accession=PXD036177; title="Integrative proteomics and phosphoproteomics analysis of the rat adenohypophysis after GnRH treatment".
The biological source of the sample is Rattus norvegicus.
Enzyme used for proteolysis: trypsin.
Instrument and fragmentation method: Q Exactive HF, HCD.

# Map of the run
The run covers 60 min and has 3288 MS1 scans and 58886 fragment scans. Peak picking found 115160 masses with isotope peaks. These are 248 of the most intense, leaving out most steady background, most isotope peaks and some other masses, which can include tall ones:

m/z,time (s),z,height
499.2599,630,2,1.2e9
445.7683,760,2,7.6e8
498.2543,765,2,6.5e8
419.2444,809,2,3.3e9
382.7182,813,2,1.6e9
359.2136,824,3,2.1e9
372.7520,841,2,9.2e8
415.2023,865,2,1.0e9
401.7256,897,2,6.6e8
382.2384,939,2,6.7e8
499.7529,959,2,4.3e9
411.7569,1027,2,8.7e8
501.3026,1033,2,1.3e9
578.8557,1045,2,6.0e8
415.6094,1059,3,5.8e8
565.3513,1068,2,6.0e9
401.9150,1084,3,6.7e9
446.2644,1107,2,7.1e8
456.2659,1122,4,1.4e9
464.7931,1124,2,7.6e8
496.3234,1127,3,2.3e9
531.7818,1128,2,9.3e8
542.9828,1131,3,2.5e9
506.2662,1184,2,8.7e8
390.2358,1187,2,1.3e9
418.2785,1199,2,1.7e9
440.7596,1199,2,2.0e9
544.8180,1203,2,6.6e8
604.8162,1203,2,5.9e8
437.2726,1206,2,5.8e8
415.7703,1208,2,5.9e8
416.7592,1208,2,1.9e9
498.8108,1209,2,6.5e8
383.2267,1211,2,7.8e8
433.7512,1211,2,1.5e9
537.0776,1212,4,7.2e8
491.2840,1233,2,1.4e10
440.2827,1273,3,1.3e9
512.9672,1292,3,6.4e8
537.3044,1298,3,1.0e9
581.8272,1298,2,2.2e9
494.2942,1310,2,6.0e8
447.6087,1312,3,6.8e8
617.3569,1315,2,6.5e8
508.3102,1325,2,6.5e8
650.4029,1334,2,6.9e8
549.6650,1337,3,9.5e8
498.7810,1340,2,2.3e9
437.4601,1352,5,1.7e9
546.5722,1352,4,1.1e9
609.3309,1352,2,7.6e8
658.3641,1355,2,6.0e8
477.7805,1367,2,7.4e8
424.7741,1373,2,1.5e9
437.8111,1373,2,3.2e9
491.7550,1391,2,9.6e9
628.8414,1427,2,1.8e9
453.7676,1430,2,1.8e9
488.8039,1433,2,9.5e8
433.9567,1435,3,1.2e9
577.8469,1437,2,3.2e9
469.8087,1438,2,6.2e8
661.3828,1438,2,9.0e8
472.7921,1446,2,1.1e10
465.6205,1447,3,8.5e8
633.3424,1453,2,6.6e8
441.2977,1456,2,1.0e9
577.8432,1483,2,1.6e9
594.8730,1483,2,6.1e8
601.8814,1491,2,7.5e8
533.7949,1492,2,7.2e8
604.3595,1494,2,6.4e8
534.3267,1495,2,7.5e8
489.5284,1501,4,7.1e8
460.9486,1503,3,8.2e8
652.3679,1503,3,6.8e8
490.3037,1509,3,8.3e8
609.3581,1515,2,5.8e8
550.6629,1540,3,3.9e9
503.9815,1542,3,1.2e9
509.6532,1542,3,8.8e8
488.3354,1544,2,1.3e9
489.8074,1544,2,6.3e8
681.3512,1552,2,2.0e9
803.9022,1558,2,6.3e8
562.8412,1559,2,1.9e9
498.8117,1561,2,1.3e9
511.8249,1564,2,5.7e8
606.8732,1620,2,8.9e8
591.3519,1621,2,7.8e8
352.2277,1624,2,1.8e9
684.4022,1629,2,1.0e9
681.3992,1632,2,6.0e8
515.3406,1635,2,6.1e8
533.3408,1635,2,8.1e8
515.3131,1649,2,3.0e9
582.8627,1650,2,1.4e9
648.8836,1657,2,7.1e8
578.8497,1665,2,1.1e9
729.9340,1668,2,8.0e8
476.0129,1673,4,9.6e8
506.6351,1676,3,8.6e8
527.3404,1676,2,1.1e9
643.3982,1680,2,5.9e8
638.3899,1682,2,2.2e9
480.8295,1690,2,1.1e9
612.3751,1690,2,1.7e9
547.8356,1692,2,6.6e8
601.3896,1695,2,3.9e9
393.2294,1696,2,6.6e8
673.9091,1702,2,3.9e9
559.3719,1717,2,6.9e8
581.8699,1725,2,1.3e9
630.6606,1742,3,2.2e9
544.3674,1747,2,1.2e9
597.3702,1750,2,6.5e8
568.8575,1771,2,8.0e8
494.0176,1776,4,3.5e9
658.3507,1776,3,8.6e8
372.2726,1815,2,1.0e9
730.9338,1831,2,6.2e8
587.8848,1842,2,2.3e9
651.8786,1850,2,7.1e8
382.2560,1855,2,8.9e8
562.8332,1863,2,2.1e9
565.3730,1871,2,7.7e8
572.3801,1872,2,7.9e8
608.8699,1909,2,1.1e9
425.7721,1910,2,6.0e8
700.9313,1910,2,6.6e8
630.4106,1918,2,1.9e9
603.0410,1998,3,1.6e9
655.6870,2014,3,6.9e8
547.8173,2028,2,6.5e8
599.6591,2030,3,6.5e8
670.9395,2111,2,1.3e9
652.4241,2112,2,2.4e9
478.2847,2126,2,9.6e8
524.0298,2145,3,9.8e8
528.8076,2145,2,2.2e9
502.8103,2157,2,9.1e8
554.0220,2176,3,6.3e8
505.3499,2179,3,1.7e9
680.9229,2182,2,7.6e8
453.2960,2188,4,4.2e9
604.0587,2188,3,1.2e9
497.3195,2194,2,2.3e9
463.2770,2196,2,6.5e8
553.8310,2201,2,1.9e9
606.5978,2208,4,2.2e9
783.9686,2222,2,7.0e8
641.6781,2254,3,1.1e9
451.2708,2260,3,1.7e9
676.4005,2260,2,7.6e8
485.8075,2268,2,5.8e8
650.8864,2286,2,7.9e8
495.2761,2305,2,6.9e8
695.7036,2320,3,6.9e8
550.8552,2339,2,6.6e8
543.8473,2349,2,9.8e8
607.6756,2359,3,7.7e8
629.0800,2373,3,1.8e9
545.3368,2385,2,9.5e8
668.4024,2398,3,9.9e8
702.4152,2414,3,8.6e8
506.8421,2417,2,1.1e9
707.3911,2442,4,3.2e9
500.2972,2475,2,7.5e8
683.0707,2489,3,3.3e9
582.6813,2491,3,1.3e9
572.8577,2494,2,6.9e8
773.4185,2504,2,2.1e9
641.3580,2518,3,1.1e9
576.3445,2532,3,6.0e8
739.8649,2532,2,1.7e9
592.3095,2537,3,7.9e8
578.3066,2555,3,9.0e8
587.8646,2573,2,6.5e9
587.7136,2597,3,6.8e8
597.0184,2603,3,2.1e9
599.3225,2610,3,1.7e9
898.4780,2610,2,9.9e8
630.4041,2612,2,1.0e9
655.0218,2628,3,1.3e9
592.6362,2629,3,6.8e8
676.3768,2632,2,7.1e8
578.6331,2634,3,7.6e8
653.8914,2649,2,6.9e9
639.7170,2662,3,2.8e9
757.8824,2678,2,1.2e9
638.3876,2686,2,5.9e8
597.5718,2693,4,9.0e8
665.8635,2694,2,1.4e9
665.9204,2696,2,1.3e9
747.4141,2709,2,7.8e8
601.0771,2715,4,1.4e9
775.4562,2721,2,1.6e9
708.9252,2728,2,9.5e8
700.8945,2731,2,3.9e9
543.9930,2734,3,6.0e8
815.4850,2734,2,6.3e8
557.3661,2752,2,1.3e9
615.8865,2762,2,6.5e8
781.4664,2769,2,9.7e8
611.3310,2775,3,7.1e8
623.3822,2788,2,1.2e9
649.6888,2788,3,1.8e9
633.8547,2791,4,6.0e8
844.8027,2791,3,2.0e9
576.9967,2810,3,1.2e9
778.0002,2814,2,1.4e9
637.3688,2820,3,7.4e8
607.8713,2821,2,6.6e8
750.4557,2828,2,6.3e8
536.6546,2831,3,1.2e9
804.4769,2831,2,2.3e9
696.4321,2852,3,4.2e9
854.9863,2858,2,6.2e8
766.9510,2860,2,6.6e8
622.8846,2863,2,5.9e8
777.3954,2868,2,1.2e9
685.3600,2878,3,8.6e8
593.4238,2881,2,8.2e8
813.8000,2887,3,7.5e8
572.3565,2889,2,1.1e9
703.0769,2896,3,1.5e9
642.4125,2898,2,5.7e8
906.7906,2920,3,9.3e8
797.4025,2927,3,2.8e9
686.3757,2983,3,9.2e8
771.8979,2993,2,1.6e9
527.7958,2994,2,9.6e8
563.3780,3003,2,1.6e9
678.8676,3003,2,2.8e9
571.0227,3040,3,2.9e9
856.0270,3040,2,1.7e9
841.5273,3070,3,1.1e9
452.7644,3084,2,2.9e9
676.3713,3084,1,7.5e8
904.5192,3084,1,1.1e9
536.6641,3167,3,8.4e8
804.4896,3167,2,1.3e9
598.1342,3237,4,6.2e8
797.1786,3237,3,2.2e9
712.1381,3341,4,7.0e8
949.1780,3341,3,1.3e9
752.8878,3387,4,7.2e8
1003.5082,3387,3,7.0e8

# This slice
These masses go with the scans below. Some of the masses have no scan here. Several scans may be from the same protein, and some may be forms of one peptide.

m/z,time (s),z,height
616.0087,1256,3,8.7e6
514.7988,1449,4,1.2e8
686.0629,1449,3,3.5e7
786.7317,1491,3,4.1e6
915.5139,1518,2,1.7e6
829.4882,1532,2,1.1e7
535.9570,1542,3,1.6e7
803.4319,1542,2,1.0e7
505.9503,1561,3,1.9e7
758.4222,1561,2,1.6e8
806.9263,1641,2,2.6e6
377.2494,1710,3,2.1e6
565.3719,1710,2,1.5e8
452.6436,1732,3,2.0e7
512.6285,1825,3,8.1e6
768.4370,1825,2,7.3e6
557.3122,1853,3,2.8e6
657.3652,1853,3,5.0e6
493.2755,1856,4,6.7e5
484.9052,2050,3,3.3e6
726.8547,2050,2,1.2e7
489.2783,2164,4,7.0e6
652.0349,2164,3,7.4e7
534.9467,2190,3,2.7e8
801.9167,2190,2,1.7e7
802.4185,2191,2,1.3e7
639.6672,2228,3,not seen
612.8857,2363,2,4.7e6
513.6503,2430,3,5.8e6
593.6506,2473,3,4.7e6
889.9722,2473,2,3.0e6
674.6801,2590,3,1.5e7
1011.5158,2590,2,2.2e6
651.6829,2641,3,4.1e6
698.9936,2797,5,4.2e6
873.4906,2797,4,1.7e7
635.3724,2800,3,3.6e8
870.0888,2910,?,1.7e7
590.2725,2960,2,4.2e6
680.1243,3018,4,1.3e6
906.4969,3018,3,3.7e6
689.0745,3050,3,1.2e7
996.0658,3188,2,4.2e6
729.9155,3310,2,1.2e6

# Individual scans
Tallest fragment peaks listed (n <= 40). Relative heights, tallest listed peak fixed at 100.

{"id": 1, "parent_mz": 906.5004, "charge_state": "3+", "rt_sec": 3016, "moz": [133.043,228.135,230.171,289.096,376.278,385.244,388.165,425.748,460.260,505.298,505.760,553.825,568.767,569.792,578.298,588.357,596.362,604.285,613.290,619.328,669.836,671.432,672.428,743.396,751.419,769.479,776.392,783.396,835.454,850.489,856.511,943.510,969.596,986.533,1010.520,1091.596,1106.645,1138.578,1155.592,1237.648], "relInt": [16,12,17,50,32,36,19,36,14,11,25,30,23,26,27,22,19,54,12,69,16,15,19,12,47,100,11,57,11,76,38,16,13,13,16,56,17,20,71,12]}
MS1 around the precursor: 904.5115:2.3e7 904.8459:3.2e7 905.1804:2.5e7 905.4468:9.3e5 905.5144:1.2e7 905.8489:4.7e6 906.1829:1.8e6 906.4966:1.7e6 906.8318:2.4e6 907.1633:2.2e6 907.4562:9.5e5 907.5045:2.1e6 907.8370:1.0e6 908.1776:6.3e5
What each peak is: y1 +K(tmt) at 376.278 | y3 +GY at 596.362 | y4 +M(ox) at 743.396 | y8 at 1155.592 | y8 2+ at 578.298 | b4 at 588.357 | b5 +Y at 751.419 | b6 +V at 850.489 | b7 +C(cam) at 1010.520 | b8 +Q at 1138.578 | b9 +V at 1237.648 | y8-CH4SO at 1091.596 | y8-NH3 2+ at 569.792 | VC(cam)Q internal at 388.165 | imm C(cam) at 133.043 | intact tag at 230.171
Peptide call: (tmt)-SVTAYVC(cam)QVVIIPSEVM(ox)GYK(tmt) [99%]

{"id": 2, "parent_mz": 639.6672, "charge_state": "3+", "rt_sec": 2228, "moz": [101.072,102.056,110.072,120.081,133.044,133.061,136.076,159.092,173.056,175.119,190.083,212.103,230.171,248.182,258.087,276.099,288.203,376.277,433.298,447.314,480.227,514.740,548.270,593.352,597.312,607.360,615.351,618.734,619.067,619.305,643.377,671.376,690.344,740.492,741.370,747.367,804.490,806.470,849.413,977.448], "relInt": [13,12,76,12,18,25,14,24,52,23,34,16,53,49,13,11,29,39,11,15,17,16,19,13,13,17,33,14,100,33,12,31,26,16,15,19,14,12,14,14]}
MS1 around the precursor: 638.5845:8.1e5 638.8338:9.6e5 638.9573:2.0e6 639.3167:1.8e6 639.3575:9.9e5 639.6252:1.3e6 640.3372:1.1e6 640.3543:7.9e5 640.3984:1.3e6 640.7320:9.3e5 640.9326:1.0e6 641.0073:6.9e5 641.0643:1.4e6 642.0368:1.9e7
What each peak is: y1 +R at 175.119 | y2 +L at 288.203 | y5 +HGD at 597.312 | b3 +(tmt)-IYS at 593.352 | b5 +VN at 806.470 | imm Q at 101.072 | imm E at 102.056 | imm H at 110.072 | imm Y at 136.076 | imm W at 159.092 | intact tag at 230.171
Peptide call: (tmt)-IYSVNAQWEHGDLR [90%]

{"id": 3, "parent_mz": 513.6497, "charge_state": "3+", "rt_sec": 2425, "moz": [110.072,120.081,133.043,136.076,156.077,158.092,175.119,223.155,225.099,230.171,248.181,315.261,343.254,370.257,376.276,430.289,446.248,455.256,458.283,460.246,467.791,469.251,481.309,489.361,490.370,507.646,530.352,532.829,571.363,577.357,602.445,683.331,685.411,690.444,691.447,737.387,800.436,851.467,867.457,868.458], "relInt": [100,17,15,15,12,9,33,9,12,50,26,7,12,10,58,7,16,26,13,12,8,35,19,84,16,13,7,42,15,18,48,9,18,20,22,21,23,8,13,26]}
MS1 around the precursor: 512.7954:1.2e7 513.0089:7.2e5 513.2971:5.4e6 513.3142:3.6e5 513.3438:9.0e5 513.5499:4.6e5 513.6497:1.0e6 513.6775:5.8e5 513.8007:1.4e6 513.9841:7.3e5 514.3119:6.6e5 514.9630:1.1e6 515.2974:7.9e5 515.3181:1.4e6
What each peak is: y1 +K(tmt) at 376.276 | y2 +L at 489.361 | y3 +I at 602.445 | y4 2+ +H at 370.257 | b2 +(tmt)-DL at 458.283 | b3 +L at 571.363 | b4 +N at 685.411 | b5 +N(deam) at 800.436 | b6 2+ +H at 469.251 | b6-H2O 2+ at 460.246 | a2 at 430.289 | precursor-H2O 3+ at 507.646 | imm H at 110.072 | intact tag at 230.171
Peptide call: (tmt)-DLLNN(deam)HILK(tmt) [95%]

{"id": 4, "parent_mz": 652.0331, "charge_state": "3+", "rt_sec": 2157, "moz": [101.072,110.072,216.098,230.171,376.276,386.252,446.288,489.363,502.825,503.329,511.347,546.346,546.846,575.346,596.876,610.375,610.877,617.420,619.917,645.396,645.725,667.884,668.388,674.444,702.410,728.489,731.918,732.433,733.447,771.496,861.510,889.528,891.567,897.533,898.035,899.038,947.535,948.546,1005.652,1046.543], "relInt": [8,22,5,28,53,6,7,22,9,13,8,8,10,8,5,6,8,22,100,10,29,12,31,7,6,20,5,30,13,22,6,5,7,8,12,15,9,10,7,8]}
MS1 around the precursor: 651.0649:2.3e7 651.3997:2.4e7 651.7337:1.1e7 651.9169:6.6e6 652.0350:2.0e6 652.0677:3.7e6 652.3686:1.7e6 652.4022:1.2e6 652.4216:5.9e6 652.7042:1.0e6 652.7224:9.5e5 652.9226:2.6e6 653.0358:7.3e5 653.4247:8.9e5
What each peak is: y1 +K(tmt) at 376.276 | y2 +L at 489.363 | y3 +Q at 617.420 | y4 +G at 674.444 | y5 +P at 771.496 | y5 2+ at 386.252 | b4 at 702.410 | b7 +SEQ at 1046.543 | imm Q at 101.072 | imm H at 110.072 | intact tag at 230.171
Peptide call: (tmt)-MLLDSEQHPGQLK(tmt) [99%]

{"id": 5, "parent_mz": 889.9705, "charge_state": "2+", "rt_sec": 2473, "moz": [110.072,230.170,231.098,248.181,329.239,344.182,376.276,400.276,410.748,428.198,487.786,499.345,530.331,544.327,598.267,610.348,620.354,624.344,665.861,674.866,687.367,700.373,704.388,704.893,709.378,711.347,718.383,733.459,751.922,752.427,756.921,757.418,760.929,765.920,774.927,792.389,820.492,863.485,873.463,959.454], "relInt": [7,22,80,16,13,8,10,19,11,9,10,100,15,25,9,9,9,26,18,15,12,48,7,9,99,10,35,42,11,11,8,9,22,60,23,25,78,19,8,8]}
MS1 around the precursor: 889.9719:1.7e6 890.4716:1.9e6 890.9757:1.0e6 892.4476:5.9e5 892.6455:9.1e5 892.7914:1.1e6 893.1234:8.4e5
What each peak is: y2 +PD at 231.098 | y3 +L at 344.182 | y9 at 959.454 | b1 +(tmt)-V at 329.239 | b2 +A at 400.276 | b3 +V at 499.345 | b5 +PH at 733.459 | b6 +S at 820.492 | b8 2+ +PG at 487.786 | b9 2+ +L at 544.327 | b10 2+ +C(cam) at 624.344 | b11 2+ +T at 674.866 | b12 2+ +S at 718.383 | b13 2+ +L at 774.927 | b11-H2O 2+ at 665.861 | b12-H2O 2+ at 709.378 | b13-H2O 2+ at 765.920 | PGLC(cam) internal at 428.198 | imm H at 110.072 | intact tag at 230.170
Peptide call: (tmt)-VAVPHSPGLC(cam)TSLPD [99%]

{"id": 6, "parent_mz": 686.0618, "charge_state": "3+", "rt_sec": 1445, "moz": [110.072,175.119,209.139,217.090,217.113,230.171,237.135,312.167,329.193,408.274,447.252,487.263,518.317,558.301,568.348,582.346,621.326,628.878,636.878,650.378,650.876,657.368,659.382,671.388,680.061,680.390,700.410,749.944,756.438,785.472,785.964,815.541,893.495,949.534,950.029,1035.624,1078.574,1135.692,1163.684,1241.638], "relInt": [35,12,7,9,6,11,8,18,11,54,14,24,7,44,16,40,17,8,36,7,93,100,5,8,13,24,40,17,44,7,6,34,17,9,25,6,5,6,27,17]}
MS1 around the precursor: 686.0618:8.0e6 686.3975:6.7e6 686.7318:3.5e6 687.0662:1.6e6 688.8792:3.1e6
What each peak is: y1 +R at 175.119 | y3 +PG at 329.193 | y5 +GT at 487.263 | y6 +A at 558.301 | y7 +V at 657.368 | y8 +V at 756.438 | y9 +H at 893.495 | y9 2+ at 447.252 | y11 +GQ at 1078.574 | y12 +Y at 1241.638 | y12 2+ at 621.326 | b3 +(tmt)-K(tmt)LD at 815.541 | b3 2+ at 408.274 | b5 +YG at 1035.624 | b5 2+ at 518.317 | b6 +Q at 1163.684 | b6 2+ at 582.346 | b7 2+ +H at 650.876 | b8 2+ +V at 700.410 | b9 2+ +V at 749.944 | y3-NH3 at 312.167 | a6 at 1135.692 | precursor-H2O 3+ at 680.061 | precursor-NH3 3+ at 680.390 | HV-CO internal at 209.139 | HV internal at 237.135 | imm H at 110.072 | intact tag at 230.171
Peptide call: (tmt)-K(tmt)LDYGQHVVAGTPGR [99%]

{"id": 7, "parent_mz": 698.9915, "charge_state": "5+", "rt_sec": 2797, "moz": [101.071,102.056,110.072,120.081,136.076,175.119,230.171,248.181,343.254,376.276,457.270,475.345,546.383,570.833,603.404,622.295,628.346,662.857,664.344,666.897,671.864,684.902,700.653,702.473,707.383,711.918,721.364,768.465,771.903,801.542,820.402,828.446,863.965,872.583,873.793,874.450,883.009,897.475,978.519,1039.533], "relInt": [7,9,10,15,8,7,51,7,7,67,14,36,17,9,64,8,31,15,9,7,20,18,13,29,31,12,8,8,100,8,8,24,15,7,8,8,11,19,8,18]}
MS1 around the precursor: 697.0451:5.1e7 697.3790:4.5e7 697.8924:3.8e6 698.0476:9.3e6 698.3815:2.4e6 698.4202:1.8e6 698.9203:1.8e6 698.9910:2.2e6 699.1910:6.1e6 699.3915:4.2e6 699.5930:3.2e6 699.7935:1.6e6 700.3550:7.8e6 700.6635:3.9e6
What each peak is: y1 +K(tmt) at 376.276 | y2 +V at 475.345 | y3 +A at 546.383 | y4 +G at 603.404 | y5 +V at 702.473 | y6 +V at 801.542 | y7 +A at 872.583 | y12 2+ at 711.918 | y13 2+ +L at 768.465 | y15 2+ +TQ at 883.009 | b6 2+ at 457.270 | b9 2+ +GGL at 570.833 | b10 2+ +D at 628.346 | b11 2+ +S at 671.864 | b12 2+ +A at 707.383 | b13 2+ +E at 771.903 | b14 2+ +L at 828.446 | b15 2+ +A at 863.965 | b17 2+ +TQ at 978.519 | b23 3+ at 873.793 | b24 3+ +A at 897.475 | b11-H2O 2+ at 662.857 | imm Q at 101.071 | imm E at 102.056 | imm H at 110.072 | intact tag at 230.171
Peptide call: (tmt)-RLEVADGGLDSAELATQLGVEHQAVVGAVK(tmt) [98%]

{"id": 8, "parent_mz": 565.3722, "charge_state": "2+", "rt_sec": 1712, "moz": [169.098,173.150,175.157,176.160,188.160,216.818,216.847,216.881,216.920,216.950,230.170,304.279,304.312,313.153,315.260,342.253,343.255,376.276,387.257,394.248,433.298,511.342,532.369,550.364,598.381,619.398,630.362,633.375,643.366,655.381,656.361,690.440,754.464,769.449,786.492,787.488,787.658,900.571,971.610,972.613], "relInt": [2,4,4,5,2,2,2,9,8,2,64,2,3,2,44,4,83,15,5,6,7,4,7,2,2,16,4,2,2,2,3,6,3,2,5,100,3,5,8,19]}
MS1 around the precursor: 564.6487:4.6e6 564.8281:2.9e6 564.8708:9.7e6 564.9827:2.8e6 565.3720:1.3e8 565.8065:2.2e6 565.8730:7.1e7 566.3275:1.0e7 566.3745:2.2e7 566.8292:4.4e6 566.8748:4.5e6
What each peak is: y1 +K(tmt) at 376.276 | y3 +GV at 532.369 | y4 +S at 619.398 | y5 +A at 690.440 | y6 +P at 787.488 | y6 2+ at 394.248 | b1 +(tmt)-L at 343.255 | b3 +PA at 511.342 | b4 +S at 598.381 | b6 +GV at 754.464 | a1 at 315.260 | PA internal at 169.098 | PASG internal at 313.153 | intact tag at 230.170
Peptide call: (tmt)-LPASGVK(tmt) [90%]

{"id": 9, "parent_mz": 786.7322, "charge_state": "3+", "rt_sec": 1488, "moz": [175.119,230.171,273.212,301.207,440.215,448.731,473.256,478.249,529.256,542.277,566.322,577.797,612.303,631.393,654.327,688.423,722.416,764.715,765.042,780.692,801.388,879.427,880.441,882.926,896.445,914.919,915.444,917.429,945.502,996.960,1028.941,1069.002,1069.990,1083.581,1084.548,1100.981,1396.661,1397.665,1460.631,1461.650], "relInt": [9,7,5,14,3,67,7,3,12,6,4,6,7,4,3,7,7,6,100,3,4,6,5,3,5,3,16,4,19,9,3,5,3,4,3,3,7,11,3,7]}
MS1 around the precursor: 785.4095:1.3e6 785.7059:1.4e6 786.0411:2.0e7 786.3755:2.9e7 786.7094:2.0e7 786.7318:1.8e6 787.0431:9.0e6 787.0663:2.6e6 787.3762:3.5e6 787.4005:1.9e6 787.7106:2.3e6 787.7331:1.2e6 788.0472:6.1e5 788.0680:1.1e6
What each peak is: y4 at 631.393 | y5 +G at 688.423 | y7 +PC(cam) at 945.502 | y7 2+ at 473.256 | y15 2+ at 896.445 | b1 +(tmt)-A at 301.207 | b7 2+ at 478.249 | b8 2+ +Q at 542.277 | b9 2+ +A at 577.797 | b11-NH3 at 1396.661 | a1 at 273.212 | intact tag at 230.171 | b11-NH3 M+1 at 1397.665
Peptide call: (tmt)-AHQ(deam)PYGAQAC(cam)VPC(cam)GPGTK(tmt) [35%]; or (tmt)-AHQPYGAQ(deam)AC(cam)VPC(cam)GPGTK(tmt) [30%]; or none of these [35%]

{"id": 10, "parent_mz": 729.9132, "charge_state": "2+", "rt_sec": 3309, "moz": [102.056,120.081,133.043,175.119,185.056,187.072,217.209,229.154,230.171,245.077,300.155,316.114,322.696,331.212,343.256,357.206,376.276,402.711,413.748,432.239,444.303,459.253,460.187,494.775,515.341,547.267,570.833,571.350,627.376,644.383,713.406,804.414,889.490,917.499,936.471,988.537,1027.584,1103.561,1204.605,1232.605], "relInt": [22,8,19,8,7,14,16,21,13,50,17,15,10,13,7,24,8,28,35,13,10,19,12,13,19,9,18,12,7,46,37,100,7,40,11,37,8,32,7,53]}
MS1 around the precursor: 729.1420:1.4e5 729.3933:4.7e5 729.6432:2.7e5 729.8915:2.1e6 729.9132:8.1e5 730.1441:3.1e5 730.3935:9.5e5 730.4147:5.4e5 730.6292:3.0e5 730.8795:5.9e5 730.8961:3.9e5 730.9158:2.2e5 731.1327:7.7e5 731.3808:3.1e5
What each peak is: y1 +R at 175.119 | y3 +AW at 432.239 | y4 +D at 547.267 | b1 +(tmt)-I at 343.256 | b7 at 1027.584 | intact tag at 230.171
Peptide call: (tmt)-ILDLIDDAWR [80%]; or none of these [20%]

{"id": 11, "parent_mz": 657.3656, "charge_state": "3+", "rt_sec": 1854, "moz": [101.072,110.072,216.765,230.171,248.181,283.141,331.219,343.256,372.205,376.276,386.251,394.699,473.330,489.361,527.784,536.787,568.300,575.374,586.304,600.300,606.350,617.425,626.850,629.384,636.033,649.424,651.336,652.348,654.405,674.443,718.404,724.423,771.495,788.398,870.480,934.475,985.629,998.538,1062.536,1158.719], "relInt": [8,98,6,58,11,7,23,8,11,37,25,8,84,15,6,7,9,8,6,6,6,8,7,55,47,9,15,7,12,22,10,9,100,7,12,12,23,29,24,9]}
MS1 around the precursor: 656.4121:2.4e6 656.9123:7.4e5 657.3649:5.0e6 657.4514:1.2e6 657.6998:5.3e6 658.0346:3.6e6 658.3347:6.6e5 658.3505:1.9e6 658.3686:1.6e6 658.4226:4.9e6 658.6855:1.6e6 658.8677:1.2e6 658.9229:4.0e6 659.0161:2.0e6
Against scan 4, this peptide measures about 16.00 Da heavier. Shared peaks include that scan's y1, y2, y3, y4, y5 and y5 2+. Shifted by that mass: scan 4's b4 to 718.404, b7 to 1062.536.
What each peak is: y1 +K(tmt) at 376.276 | y2 +L at 489.361 | y3 +Q at 617.425 | y4 +G at 674.443 | y5 +P at 771.495 | y5 2+ at 386.251 | y9 2+ at 626.850 | b4 at 718.404 | b6 +SE at 934.475 | b7 +Q at 1062.536 | b8 2+ +H at 600.300 | b4-CH4SO at 654.405 | b6-CH4SO at 870.480 | b7-CH4SO at 998.538 | a3 at 575.374 | precursor-CH4SO 3+ at 636.033 | PGQ internal at 283.141 | imm Q at 101.072 | imm H at 110.072 | intact tag at 230.171
Peptide call: (tmt)-M(ox)LLDSEQHPGQLK(tmt) [99%]

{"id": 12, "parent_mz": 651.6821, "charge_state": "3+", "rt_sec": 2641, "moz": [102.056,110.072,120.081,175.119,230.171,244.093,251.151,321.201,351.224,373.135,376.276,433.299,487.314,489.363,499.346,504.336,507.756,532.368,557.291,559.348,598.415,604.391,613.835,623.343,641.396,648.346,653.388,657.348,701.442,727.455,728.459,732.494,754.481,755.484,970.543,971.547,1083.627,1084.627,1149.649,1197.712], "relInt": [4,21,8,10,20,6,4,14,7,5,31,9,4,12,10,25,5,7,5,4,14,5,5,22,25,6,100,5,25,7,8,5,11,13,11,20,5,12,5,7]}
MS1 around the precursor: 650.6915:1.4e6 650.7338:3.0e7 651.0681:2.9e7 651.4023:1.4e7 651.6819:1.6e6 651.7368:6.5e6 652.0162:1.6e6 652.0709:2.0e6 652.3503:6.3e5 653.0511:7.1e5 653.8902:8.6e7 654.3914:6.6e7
What each peak is: y1 +K(tmt) at 376.276 | y2 +L at 489.363 | y3 +D at 604.391 | y4 +P at 701.442 | y4 2+ at 351.224 | b3 +(tmt)-M(ox)FV at 623.343 | b3-CH4SO at 559.348 | imm E at 102.056 | imm F at 120.081 | intact tag at 230.171
Peptide call: (tmt)-M(ox)FVPC(cam)GESVPDLK(tmt) [90%]
Probably co-isolated: (tmt)-VAVVEQDLIIHQK(tmt) [z=3] - b3 at 499.346 | y2 at 504.336 | b4 at 598.415 | y3 at 641.396 | b5 at 727.455 | y4 at 754.481 | b7 at 970.543 | b8 at 1083.627

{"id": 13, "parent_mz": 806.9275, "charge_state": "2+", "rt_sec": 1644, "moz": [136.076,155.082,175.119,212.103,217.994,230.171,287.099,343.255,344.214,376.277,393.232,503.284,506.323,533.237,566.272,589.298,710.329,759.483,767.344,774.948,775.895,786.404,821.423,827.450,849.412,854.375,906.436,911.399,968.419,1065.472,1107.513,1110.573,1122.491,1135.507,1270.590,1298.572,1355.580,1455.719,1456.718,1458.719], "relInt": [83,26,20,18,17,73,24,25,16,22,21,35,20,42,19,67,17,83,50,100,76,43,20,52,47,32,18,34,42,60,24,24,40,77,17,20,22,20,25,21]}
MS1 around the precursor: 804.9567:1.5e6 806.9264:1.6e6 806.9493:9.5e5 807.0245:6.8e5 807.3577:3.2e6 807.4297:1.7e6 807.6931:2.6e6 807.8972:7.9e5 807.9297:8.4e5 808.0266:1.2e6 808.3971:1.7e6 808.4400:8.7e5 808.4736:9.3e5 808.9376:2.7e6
What each peak is: y1 +K(tmt) at 376.277 | y5 at 827.450 | y8 +PAN(deam) at 1110.573 | y9 +C(cam) at 1270.590 | b1 +(tmt)-L at 343.255 | b2 +C(cam) at 503.284 | b5 +PAN(deam) at 786.404 | imm Y at 136.076 | intact tag at 230.171
Peptide call: (tmt)-LC(cam)PAN(deam)SYSNK(tmt) [55%]; or none of these [45%]

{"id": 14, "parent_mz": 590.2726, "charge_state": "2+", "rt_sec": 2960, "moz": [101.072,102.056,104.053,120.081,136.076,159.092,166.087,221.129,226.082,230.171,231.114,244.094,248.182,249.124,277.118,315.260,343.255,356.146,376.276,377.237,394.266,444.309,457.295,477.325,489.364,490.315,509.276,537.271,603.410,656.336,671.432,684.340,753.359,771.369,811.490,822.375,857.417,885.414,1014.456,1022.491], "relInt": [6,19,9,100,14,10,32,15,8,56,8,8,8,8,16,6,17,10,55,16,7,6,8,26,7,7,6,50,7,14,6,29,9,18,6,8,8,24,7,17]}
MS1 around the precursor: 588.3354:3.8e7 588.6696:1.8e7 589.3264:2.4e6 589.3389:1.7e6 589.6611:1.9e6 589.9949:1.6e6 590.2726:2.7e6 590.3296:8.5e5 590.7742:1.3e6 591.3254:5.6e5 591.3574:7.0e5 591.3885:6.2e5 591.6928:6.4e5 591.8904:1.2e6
What each peak is: y1 +F at 166.087 | b1 +(tmt)-F at 377.237 | b2 +C(cam) at 537.271 | b3 +F at 684.340 | b4 +S at 771.369 | b5 +N at 885.414 | b6 +E at 1014.456 | y2-H2O at 277.118 | b4-H2O at 753.359 | a2 at 509.276 | a5 at 857.417 | NE-H2O internal at 226.082 | NE internal at 244.094 | imm E at 102.056 | imm F at 120.081 | intact tag at 230.171
Peptide call: (tmt)-FC(cam)FSNEF [99%]

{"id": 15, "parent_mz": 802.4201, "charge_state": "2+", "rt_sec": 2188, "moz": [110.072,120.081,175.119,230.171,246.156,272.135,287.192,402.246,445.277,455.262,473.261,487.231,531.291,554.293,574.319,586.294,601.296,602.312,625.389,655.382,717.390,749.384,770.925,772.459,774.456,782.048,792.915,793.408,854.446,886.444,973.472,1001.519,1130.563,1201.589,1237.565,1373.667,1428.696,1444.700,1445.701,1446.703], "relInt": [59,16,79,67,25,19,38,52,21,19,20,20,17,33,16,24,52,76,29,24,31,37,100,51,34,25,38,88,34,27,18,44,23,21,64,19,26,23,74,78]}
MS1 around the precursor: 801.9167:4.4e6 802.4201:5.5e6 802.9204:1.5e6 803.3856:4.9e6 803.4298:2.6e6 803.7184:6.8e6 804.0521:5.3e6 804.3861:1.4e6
What each peak is: y1 +R at 175.119 | y3 +LN at 402.246 | y4 +E at 531.291 | y6 +SV at 717.390 | y7 +H at 854.446 | y8 +F at 1001.519 | y9 +E at 1130.563 | b1 +(tmt)-G at 287.192 | b3 +WE at 602.312 | b4 +F at 749.384 | b5 +H at 886.444 | b6 +S at 973.472 | b8 +VE at 1201.589 | b8 2+ at 601.296 | b10 +LN at 1428.696 | y2-NH3 at 272.135 | b2-H2O at 455.262 | a2 at 445.277 | a3 at 574.319 | precursor-H2O 2+ at 792.915 | precursor-NH3 2+ at 793.408 | imm H at 110.072 | imm F at 120.081 | intact tag at 230.171
Peptide call: (tmt)-GWEFHSVELNR isolated at M+1 [99%]

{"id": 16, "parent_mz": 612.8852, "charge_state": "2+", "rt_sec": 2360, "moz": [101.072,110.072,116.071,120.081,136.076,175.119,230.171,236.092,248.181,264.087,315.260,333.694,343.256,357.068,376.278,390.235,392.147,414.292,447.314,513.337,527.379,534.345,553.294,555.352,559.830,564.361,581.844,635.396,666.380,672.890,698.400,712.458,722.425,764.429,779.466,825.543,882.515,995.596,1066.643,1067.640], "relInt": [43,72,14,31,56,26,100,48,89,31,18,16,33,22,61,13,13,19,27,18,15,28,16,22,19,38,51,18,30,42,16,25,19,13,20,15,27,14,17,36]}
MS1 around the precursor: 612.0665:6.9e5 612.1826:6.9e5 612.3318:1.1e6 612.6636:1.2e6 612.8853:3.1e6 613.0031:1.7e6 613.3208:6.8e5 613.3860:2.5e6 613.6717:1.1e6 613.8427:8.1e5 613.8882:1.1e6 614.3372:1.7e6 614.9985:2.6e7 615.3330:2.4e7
What each peak is: y1 +P at 116.071 | y6 at 698.400 | y8 +AL at 882.515 | b1 +(tmt)-L at 343.256 | b2 +A at 414.292 | b3 +L at 527.379 | b5 +GQ at 712.458 | b6 +L at 825.543 | b8 2+ +QR at 555.352 | a1 at 315.260 | imm Q at 101.072 | intact tag at 230.171
Peptide call: (tmt)-LALGQLQRP [99%]

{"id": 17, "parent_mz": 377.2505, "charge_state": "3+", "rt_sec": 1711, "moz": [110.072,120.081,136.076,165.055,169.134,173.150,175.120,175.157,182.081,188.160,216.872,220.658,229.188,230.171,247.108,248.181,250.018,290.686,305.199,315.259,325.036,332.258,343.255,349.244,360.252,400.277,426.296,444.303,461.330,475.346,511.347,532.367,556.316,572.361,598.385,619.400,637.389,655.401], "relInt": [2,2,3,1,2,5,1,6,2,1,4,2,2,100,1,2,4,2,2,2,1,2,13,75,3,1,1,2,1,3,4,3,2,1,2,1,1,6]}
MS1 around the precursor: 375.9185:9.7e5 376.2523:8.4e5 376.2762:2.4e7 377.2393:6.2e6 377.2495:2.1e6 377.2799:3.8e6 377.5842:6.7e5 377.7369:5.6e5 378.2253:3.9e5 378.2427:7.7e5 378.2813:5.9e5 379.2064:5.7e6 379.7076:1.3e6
The same neutral mass as scan 8, in a different charge state and at about the same time. Recurring here: scan 8's b1, b3, b4, y3 and y4.
What each peak is: y2 +VK(tmt) at 475.346 | y3 +G at 532.367 | y4 +S at 619.400 | b1 +(tmt)-L at 343.255 | b3 +PA at 511.347 | b4 +S at 598.385 | b5 +G at 655.401 | b5-H2O at 637.389 | a1 at 315.259 | intact tag at 230.171
Peptide call: (tmt)-LPASGVK(tmt) [90%]

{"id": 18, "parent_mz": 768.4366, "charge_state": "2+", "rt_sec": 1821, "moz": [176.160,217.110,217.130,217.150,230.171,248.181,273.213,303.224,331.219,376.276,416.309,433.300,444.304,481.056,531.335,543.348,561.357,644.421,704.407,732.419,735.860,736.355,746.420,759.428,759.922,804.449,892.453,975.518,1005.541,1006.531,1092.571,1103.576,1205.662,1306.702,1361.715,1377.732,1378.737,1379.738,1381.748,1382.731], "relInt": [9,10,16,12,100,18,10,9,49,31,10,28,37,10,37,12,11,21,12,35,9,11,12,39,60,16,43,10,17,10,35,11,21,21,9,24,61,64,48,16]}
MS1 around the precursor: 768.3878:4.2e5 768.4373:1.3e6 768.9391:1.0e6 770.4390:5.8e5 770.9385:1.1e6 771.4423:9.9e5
What each peak is: y1 +K(tmt) at 376.276 | y2 +G at 433.300 | y3 +Q at 561.357 | y5 +GN at 732.419 | y6 +C(cam) at 892.453 | y7 +L at 1005.541 | y8 +S at 1092.571 | y9 +L at 1205.662 | b1 +(tmt)-T at 331.219 | b2 +L at 444.304 | b3 +S at 531.335 | b4 +L at 644.421 | b5 +C(cam) at 804.449 | b7 +GN at 975.518 | b8 +Q at 1103.576 | y3-H2O at 543.348 | a1 at 303.224 | a2 at 416.309 | precursor-H2O 2+ at 759.428 | precursor-NH3 2+ at 759.922 | intact tag at 230.171
Peptide call: (tmt)-TLSLC(cam)GNQGK(tmt) [99%]

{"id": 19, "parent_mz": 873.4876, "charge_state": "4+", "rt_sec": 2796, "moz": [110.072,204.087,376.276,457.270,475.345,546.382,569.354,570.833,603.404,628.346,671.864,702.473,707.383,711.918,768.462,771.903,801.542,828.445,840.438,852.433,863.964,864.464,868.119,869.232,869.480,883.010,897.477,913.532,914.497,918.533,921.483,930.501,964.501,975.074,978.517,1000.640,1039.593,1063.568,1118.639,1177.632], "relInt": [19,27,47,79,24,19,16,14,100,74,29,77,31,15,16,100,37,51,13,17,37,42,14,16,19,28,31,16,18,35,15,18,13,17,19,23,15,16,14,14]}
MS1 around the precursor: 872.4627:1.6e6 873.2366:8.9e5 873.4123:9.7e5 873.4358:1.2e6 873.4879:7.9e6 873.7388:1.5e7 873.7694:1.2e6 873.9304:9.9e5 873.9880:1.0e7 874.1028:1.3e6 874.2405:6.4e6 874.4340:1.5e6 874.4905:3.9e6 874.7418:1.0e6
Same neutral mass as scan 7, in a different charge state and at about the same time. Recurring here: scan 7's y2, y3, y4, y5, y6, y12 2+, y13 2+ and y15 2+.
What each peak is: y1 +K(tmt) at 376.276 | y2 +V at 475.345 | y3 +A at 546.382 | y4 +G at 603.404 | y5 +V at 702.473 | y6 +V at 801.542 | y8 +QA at 1000.640 | y9 2+ +H at 569.354 | y12 2+ +GVE at 711.918 | y13 2+ +L at 768.462 | y15 2+ +TQ at 883.010 | y16 2+ +A at 918.533 | y17 2+ +L at 975.074 | y18 2+ +E at 1039.593 | y20 2+ +SA at 1118.639 | b6 at 913.532 | b6 2+ at 457.270 | b9 2+ +GGL at 570.833 | b10 2+ +D at 628.346 | b11 2+ +S at 671.864 | b12 2+ +A at 707.383 | b13 2+ +E at 771.903 | b14 2+ +L at 828.445 | b15 2+ +A at 863.964 | b16 2+ +T at 914.497 | b17 2+ +Q at 978.517 | b19 2+ +LG at 1063.568 | b21 2+ +VE at 1177.632 | b24 3+ +HQA at 897.477 | b25 3+ +V at 930.501 | precursor-NH3 4+ at 869.232 | imm H at 110.072 | b15 2+ M+1 at 864.464 | precursor-NH3 4+ M+1 at 869.480
Peptide call: (tmt)-RLEVADGGLDSAELATQLGVEHQAVVGAVK(tmt) [99%]

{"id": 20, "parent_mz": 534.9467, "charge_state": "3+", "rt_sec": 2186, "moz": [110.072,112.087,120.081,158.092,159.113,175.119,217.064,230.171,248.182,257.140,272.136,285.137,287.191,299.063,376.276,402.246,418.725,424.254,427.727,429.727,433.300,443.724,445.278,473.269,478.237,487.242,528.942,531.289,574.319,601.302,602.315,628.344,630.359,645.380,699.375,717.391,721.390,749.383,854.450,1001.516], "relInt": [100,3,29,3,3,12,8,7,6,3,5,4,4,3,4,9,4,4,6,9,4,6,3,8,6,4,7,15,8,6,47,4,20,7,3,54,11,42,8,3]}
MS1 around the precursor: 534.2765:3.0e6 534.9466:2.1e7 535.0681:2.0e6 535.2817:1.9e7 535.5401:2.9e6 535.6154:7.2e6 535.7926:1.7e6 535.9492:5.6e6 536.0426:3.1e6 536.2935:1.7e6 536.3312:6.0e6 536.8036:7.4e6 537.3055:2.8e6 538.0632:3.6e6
What each peak is: y1 +R at 175.119 | y3 +LN at 402.246 | y4 +E at 531.289 | y5 +V at 630.359 | y6 +S at 717.391 | y7 +H at 854.450 | y7 2+ at 427.727 | y8 +F at 1001.516 | b1 +(tmt)-G at 287.191 | b2 +W at 473.269 | b3 +E at 602.315 | b4 +F at 749.383 | b5 2+ +H at 443.724 | b6 2+ +S at 487.242 | b8 2+ +VE at 601.302 | y1-NH3 at 158.092 | y2-NH3 at 272.136 | y4-H2O 2+ at 257.140 | y6-H2O at 699.375 | y7-H2O 2+ at 418.725 | b6-H2O 2+ at 478.237 | a2 at 445.278 | a3 at 574.319 | a4 at 721.390 | precursor-H2O 3+ at 528.942 | FH internal at 285.137 | imm H at 110.072 | imm R-NH3 at 112.087 | imm F at 120.081 | intact tag at 230.171
Peptide call: (tmt)-GWEFHSVELNR [99%]

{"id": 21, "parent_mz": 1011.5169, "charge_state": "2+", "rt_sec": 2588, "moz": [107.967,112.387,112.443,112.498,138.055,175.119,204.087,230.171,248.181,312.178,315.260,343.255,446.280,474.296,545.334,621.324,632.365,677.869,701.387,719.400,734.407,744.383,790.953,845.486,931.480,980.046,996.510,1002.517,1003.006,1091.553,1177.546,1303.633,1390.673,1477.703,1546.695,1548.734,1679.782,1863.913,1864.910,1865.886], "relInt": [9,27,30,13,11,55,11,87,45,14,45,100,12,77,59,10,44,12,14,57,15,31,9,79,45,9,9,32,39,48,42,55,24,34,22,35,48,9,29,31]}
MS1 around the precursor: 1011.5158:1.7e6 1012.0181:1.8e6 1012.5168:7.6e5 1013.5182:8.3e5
What each peak is: y1 +R at 175.119 | y8 at 845.486 | y10 +MD at 1091.553 | y12 +PD at 1303.633 | y13 +S at 1390.673 | y15 +AS at 1548.734 | y16 +M at 1679.782 | b1 +(tmt)-I at 343.255 | b2 +M at 474.296 | b3 +A at 545.334 | b4 +S at 632.365 | b5 +S at 719.400 | b7 +PD at 931.480 | b9 +MD at 1177.546 | b5-H2O at 701.387 | a1 at 315.260 | precursor-H2O 2+ at 1002.517 | precursor-NH3 2+ at 1003.006 | intact tag at 230.171
Peptide call: (tmt)-IMASSPDMDQATVSALR [98%]

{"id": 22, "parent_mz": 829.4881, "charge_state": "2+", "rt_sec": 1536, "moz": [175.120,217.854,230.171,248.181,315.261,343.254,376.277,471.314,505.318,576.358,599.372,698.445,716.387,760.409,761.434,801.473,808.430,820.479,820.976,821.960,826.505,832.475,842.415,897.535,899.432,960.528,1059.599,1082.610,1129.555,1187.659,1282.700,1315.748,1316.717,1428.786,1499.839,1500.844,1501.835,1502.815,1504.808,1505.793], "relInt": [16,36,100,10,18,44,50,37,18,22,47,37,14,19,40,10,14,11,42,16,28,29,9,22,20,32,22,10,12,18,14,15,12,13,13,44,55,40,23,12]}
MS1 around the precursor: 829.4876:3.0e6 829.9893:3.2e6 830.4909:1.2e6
What each peak is: y1 +K(tmt) at 376.277 | y2 +E at 505.318 | y3 +A at 576.358 | y5 +GQ at 761.434 | y6 +A at 832.475 | y7 +Q at 960.528 | y8 +V at 1059.599 | y9 +Q at 1187.659 | b1 +(tmt)-L at 343.254 | b2 +Q at 471.314 | b3 +Q at 599.372 | b4 +V at 698.445 | b5 +Q at 826.505 | b6 +A at 897.535 | b8 +GQ at 1082.610 | b10 +AE at 1282.700 | a1 at 315.261 | precursor-H2O 2+ at 820.479 | precursor-NH3 2+ at 820.976 | intact tag at 230.171
Peptide call: (tmt)-LQQVQAGQAEK(tmt) [99%]

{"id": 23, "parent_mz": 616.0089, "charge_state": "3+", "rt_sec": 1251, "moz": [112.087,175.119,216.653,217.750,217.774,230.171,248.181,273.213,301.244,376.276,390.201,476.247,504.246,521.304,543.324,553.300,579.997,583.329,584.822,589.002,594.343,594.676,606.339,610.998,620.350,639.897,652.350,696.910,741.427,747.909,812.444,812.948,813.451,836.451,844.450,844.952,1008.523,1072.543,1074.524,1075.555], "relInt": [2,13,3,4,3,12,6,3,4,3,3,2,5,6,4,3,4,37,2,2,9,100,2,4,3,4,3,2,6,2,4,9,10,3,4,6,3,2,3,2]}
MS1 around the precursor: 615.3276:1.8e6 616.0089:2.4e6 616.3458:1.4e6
What each peak is: y1 +R at 175.119 | y5 at 543.324 | y7 +PT at 741.427 | b1 +(tmt)-C(cam) at 390.201 | b2 +N at 504.246 | b5 2+ +PM(ox)K(tmt) at 553.300 | b7 2+ +PT at 652.350 | b11 2+ at 836.451 | a2 at 476.247 | precursor-CH4SO 3+ at 594.676 | imm R-NH3 at 112.087 | intact tag at 230.171
Peptide call: (tmt)-C(cam)NPM(ox)K(tmt)PTPGTLR [90%]

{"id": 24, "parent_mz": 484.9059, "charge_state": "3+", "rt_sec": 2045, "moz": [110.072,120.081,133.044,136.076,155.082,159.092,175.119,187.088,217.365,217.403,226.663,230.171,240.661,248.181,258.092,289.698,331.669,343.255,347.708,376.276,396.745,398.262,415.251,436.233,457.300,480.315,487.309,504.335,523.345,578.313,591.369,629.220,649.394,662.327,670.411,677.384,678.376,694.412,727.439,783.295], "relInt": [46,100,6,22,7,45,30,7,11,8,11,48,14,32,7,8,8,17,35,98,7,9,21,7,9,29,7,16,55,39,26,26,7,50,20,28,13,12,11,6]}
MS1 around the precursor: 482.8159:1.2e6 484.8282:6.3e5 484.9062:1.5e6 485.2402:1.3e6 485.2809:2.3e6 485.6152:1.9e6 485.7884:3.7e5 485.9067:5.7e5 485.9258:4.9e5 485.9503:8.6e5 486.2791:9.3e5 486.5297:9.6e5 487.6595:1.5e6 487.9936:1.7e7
What each peak is: y1 +K(tmt) at 376.276 | y2 +F at 523.345 | y3 +F at 670.411 | y4 +G at 727.439 | b2 +C(cam)P at 258.092 | b5 +PC(cam)N at 629.220 | b7 +PG at 783.295 | a1 at 133.044 | imm F at 120.081 | intact tag at 230.171
Peptide call: C(cam)PPC(cam)NPGFFK(tmt) [99%]

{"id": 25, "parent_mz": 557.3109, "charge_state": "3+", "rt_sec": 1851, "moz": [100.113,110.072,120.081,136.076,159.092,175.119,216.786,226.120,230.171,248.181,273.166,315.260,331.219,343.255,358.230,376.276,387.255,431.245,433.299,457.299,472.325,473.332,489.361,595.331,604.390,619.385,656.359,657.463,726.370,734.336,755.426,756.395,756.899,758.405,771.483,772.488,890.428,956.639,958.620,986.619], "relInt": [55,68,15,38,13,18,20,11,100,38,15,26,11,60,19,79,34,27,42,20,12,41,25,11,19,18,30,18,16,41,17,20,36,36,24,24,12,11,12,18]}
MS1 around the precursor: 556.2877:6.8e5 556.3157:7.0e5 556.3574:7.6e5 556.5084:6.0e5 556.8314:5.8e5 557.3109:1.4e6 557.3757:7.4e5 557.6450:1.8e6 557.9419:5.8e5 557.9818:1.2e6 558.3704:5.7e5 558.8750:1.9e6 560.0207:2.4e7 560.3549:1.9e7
What each peak is: y1 +K(tmt) at 376.276 | y2 +P at 473.332 | b1 +(tmt)-T at 331.219 | b3 +TY at 595.331 | b4 +M at 726.370 | imm Y at 136.076 | imm W at 159.092 | intact tag at 230.171
Peptide call: (tmt)-TTYMWREPK(tmt) [99%]

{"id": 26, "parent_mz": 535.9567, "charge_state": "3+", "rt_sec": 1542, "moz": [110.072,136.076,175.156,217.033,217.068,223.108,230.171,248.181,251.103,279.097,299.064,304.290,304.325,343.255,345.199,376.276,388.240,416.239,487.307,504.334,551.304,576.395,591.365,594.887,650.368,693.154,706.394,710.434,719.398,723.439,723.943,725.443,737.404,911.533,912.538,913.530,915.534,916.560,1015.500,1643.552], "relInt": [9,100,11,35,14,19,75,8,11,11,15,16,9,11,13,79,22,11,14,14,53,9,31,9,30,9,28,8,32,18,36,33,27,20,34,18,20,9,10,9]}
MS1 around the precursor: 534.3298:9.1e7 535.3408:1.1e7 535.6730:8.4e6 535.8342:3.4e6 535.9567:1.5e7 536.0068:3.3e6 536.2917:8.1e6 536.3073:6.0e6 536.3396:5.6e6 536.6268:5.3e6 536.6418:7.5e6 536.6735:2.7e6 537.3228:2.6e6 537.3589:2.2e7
What each peak is: y1 +K(tmt) at 376.276 | y2 +Q at 504.334 | y3 +S at 591.365 | y4 +D at 706.394 | b2 +(tmt)-SA at 388.240 | b3 +Y at 551.304 | b4 +V at 650.368 | b5 +S at 737.404 | b7 +YD at 1015.500 | y2-NH3 at 487.307 | b5-H2O at 719.398 | SY-CO internal at 223.108 | SY internal at 251.103 | YD internal at 279.097 | imm Y at 136.076 | intact tag at 230.171
Peptide call: (tmt)-SAYVSYDSQK(tmt) [99%]

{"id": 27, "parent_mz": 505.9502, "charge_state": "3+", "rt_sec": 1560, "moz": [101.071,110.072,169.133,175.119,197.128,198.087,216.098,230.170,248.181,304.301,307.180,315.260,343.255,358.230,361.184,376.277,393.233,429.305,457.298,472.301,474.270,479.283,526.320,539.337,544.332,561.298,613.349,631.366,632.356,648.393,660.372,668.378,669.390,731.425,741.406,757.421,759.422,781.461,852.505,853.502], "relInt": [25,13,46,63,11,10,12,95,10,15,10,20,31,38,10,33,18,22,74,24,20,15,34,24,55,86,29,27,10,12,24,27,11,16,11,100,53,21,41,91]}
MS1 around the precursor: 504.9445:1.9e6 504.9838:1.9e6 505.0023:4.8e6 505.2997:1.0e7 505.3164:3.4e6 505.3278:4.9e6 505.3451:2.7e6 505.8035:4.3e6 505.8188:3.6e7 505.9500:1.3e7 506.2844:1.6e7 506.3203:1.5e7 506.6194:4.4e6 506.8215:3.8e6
What each peak is: y1 +R at 175.119 | y3 +AD at 361.184 | y4 +L at 474.270 | y5 +S at 561.298 | y6 +V at 660.372 | y7 +P at 757.421 | b2 +(tmt)-AG at 358.230 | b3 +V at 457.298 | b4 +S at 544.332 | b5 +S at 631.366 | b6 +Q at 759.422 | b4-H2O at 526.320 | b5-H2O at 613.349 | b6-H2O at 741.406 | a3 at 429.305 | a6 at 731.425 | PV-CO internal at 169.133 | PV internal at 197.128 | SQ-H2O internal at 198.087 | SQ internal at 216.098 | imm Q at 101.071 | intact tag at 230.170
Peptide call: (tmt)-AGVSSQPVSLADR [99%]

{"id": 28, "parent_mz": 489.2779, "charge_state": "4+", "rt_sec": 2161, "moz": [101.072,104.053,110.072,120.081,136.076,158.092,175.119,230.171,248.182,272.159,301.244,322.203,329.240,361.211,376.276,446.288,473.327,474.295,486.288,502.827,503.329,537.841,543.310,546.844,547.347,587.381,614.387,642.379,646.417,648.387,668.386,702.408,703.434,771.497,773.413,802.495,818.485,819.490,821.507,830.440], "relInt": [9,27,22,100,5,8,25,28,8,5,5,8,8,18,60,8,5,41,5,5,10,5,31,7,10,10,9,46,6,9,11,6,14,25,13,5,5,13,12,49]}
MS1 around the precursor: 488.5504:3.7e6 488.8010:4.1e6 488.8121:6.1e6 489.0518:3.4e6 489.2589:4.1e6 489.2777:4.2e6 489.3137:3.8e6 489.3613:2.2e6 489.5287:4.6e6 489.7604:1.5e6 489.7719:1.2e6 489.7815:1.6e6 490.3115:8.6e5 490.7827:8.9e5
Same neutral mass as scan 4, at another charge and at about the same time. The peaks in common include that scan's b4, y1 and y5.
What each peak is: y1 +K(tmt) at 376.276 | y5 at 771.497 | b1 +(tmt)-M at 361.211 | b2 +L at 474.295 | b3 +L at 587.381 | b4 +D at 702.408 | imm Q at 101.072 | imm M at 104.053 | imm H at 110.072 | intact tag at 230.171
Peptide call: (tmt)-MLLDSEQHPGQLK(tmt) [99%]

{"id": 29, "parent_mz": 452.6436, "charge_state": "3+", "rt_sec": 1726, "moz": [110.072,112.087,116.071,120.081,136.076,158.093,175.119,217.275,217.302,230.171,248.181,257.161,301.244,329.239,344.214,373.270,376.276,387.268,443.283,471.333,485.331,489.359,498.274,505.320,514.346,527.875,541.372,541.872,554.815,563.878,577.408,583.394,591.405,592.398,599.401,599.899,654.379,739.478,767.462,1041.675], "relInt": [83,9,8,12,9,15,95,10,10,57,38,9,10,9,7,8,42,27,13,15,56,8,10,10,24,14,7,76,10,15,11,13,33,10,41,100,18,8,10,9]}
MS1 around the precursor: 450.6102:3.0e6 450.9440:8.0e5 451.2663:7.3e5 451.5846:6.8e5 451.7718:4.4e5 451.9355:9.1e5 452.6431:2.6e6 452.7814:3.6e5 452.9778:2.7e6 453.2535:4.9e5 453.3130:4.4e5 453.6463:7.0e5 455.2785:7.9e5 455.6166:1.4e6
What each peak is: y1 +R at 175.119 | y3 +LV at 387.268 | y5 +PV at 583.394 | y7 2+ +SK(tmt) at 514.346 | b1 +(tmt)-V at 329.239 | b5 2+ at 485.331 | b6 2+ +L at 541.872 | b7 2+ +V at 591.405 | y1-NH3 at 158.093 | y2-NH3 at 257.161 | a1 at 301.244 | imm R-NH3 at 112.087 | intact tag at 230.171
Peptide call: (tmt)-VSK(tmt)PVLVR [99%]

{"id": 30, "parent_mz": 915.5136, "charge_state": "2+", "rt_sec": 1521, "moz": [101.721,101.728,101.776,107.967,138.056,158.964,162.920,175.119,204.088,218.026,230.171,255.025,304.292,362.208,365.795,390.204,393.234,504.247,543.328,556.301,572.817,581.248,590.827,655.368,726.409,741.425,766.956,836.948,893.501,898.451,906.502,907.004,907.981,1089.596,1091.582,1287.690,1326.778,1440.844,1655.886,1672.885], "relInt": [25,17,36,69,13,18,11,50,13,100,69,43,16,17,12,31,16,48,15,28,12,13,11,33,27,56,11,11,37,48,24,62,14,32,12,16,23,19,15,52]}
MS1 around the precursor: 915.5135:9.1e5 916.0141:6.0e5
Compared with scan 23, this peptide measures about 15.99 Da lighter. Shared peaks include scan 23's b1, b2, y1, y5 and y7.
What each peak is: y1 +R at 175.119 | y5 at 543.328 | y7 +PT at 741.425 | y10 +PMK(tmt) at 1326.778 | y11 +N at 1440.844 | b1 +(tmt)-C(cam) at 390.204 | b2 +N at 504.247 | b5 +PMK(tmt) at 1089.596 | b7 +PT at 1287.690 | b11 at 1655.886 | y10-NH3 2+ at 655.368 | a1 at 362.208 | precursor-H2O 2+ at 906.502 | precursor-NH3 2+ at 907.004 | intact tag at 230.171
Peptide call: (tmt)-C(cam)NPMK(tmt)PTPGTLR [90%]

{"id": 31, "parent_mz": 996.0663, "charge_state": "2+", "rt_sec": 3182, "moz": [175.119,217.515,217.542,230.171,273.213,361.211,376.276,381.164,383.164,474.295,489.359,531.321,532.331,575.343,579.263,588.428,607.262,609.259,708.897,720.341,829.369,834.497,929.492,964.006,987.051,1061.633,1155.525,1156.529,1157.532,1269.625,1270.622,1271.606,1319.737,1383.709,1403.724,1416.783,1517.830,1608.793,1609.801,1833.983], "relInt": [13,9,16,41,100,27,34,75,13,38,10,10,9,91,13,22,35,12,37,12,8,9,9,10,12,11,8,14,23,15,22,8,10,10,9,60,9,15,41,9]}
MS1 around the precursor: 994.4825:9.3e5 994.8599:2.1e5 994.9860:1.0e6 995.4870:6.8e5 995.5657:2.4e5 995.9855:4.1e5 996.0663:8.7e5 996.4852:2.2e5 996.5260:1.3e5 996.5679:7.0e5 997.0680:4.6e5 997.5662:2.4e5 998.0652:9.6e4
What each peak is: y1 +K(tmt) at 376.276 | y2 +L at 489.359 | y3 +V at 588.428 | y5 +MD at 834.497 | y10 at 1319.737 | y11 +P at 1416.783 | y11 2+ at 708.897 | y12 +T at 1517.830 | b1 +(tmt)-M at 361.211 | b2 +L at 474.295 | b3 +T at 575.343 | precursor-H2O 2+ at 987.051 | intact tag at 230.171
Peptide call: (tmt)-MLTPPMGTVMDVLK(tmt) [99%]

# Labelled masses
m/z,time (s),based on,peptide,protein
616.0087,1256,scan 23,(tmt)-C(cam)NPM(ox)K(tmt)PTPGTLR,Elapor1
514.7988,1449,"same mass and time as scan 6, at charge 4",(tmt)-K(tmt)LDYGQHVVAGTPGR,Eif4a3
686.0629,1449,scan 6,(tmt)-K(tmt)LDYGQHVVAGTPGR,Eif4a3
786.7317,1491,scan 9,(tmt)-AHQ(deam)PYGAQAC(cam)VPC(cam)GPGTK(tmt) (only a guess),"Elapor1, if the peptide is right"
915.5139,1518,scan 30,(tmt)-C(cam)NPMK(tmt)PTPGTLR,Elapor1
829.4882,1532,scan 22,(tmt)-LQQVQAGQAEK(tmt),Farsa
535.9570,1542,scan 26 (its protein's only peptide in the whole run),(tmt)-SAYVSYDSQK(tmt),Tmem106b (rests on one peptide)
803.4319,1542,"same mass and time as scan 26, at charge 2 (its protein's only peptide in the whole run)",(tmt)-SAYVSYDSQK(tmt),Tmem106b (rests on one peptide)
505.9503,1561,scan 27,(tmt)-AGVSSQPVSLADR,Elapor1
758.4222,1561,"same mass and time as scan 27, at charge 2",(tmt)-AGVSSQPVSLADR,Elapor1
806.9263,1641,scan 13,(tmt)-LC(cam)PAN(deam)SYSNK(tmt) (uncertain),"Elapor1, if the peptide is right"
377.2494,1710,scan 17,(tmt)-LPASGVK(tmt),Elapor1
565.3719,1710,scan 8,(tmt)-LPASGVK(tmt),Elapor1
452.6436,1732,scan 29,(tmt)-VSK(tmt)PVLVR,Elapor1
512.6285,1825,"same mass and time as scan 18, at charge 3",(tmt)-TLSLC(cam)GNQGK(tmt),Elapor1
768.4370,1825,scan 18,(tmt)-TLSLC(cam)GNQGK(tmt),Elapor1
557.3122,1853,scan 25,(tmt)-TTYMWREPK(tmt),Elapor1
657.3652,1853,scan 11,(tmt)-M(ox)LLDSEQHPGQLK(tmt),Pycr1
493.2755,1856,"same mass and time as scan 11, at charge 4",(tmt)-M(ox)LLDSEQHPGQLK(tmt),Pycr1
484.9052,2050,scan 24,C(cam)PPC(cam)NPGFFK(tmt),Elapor1
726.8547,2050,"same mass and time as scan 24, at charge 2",C(cam)PPC(cam)NPGFFK(tmt),Elapor1
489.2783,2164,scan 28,(tmt)-MLLDSEQHPGQLK(tmt),Pycr1
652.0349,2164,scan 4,(tmt)-MLLDSEQHPGQLK(tmt),Pycr1
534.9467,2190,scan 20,(tmt)-GWEFHSVELNR,Elapor1
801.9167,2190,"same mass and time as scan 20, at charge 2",(tmt)-GWEFHSVELNR,Elapor1
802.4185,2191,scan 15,(tmt)-GWEFHSVELNR isolated at M+1,Elapor1
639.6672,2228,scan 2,(tmt)-IYSVNAQWEHGDLR,Bltp3b
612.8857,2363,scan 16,(tmt)-LALGQLQRP,Bltp3b
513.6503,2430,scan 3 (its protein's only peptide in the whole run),(tmt)-DLLNN(deam)HILK(tmt),Tgfbi (rests on one peptide)
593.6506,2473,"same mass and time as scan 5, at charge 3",(tmt)-VAVPHSPGLC(cam)TSLPD,Elapor1
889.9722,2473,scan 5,(tmt)-VAVPHSPGLC(cam)TSLPD,Elapor1
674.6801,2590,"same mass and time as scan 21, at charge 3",(tmt)-IMASSPDMDQATVSALR,Pycr1
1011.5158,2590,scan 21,(tmt)-IMASSPDMDQATVSALR,Pycr1
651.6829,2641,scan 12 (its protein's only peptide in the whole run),(tmt)-M(ox)FVPC(cam)GESVPDLK(tmt),Proteasome assembly chaperone 2 (A6IXV8) (rests on one peptide)
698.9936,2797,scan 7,(tmt)-RLEVADGGLDSAELATQLGVEHQAVVGAVK(tmt),Farsa
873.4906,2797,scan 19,(tmt)-RLEVADGGLDSAELATQLGVEHQAVVGAVK(tmt),Farsa
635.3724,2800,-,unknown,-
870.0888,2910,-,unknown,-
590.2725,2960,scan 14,(tmt)-FC(cam)FSNEF,Tmed3 (or a close relative)
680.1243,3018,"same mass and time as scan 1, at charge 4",(tmt)-SVTAYVC(cam)QVVIIPSEVM(ox)GYK(tmt),Elapor1
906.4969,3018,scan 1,(tmt)-SVTAYVC(cam)QVVIIPSEVM(ox)GYK(tmt),Elapor1
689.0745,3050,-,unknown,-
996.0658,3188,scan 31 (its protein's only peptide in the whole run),(tmt)-MLTPPMGTVMDVLK(tmt),Tgfbi (rests on one peptide)
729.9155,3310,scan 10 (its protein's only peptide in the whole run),(tmt)-ILDLIDDAWR (uncertain),"Anapc13, if the peptide is right (rests on one peptide)"

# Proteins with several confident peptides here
- Scans 1, 5, 8, 15, 17, 18, 20, 23, 24, 25, 27, 29 and 30: 10 peptides of Endosome-lysosome associated apoptosis and autophagy regulator 1 (Elapor1, F1MAB2). These scans cover residues 70-84, 227-237, 255-262, 370-376, 379-388, 700-709, 733-765, 820-831 and 878-886 of its 1004 residues. Scans 9 and 13 may belong here too.
- Scans 2 and 16: 2 peptides of Similar to CG31653-PA, isoform CRA_a (Bltp3b, A6IFS5). These scans cover residues 152-165 and 1459-1467 of its 1467 residues.
- Scans 3 and 31: 2 peptides of Transforming growth factor-beta-induced protein ig-h3 (Tgfbi, D4A8G5). These scans cover residues 305-313 and 497-510 of its 685 residues.
- Scans 4, 11, 21 and 28: 2 peptides of Pyrroline-5-carboxylate reductase (Pycr1, A0ABK0LMJ1). These scans cover residues 104-120 and 290-302 of its 431 residues.
- Scans 7, 19 and 22: 2 peptides of Phenylalanine--tRNA ligase alpha subunit (Farsa, Q505J8). These scans cover residues 13-42 and 140-150 of its 508 residues.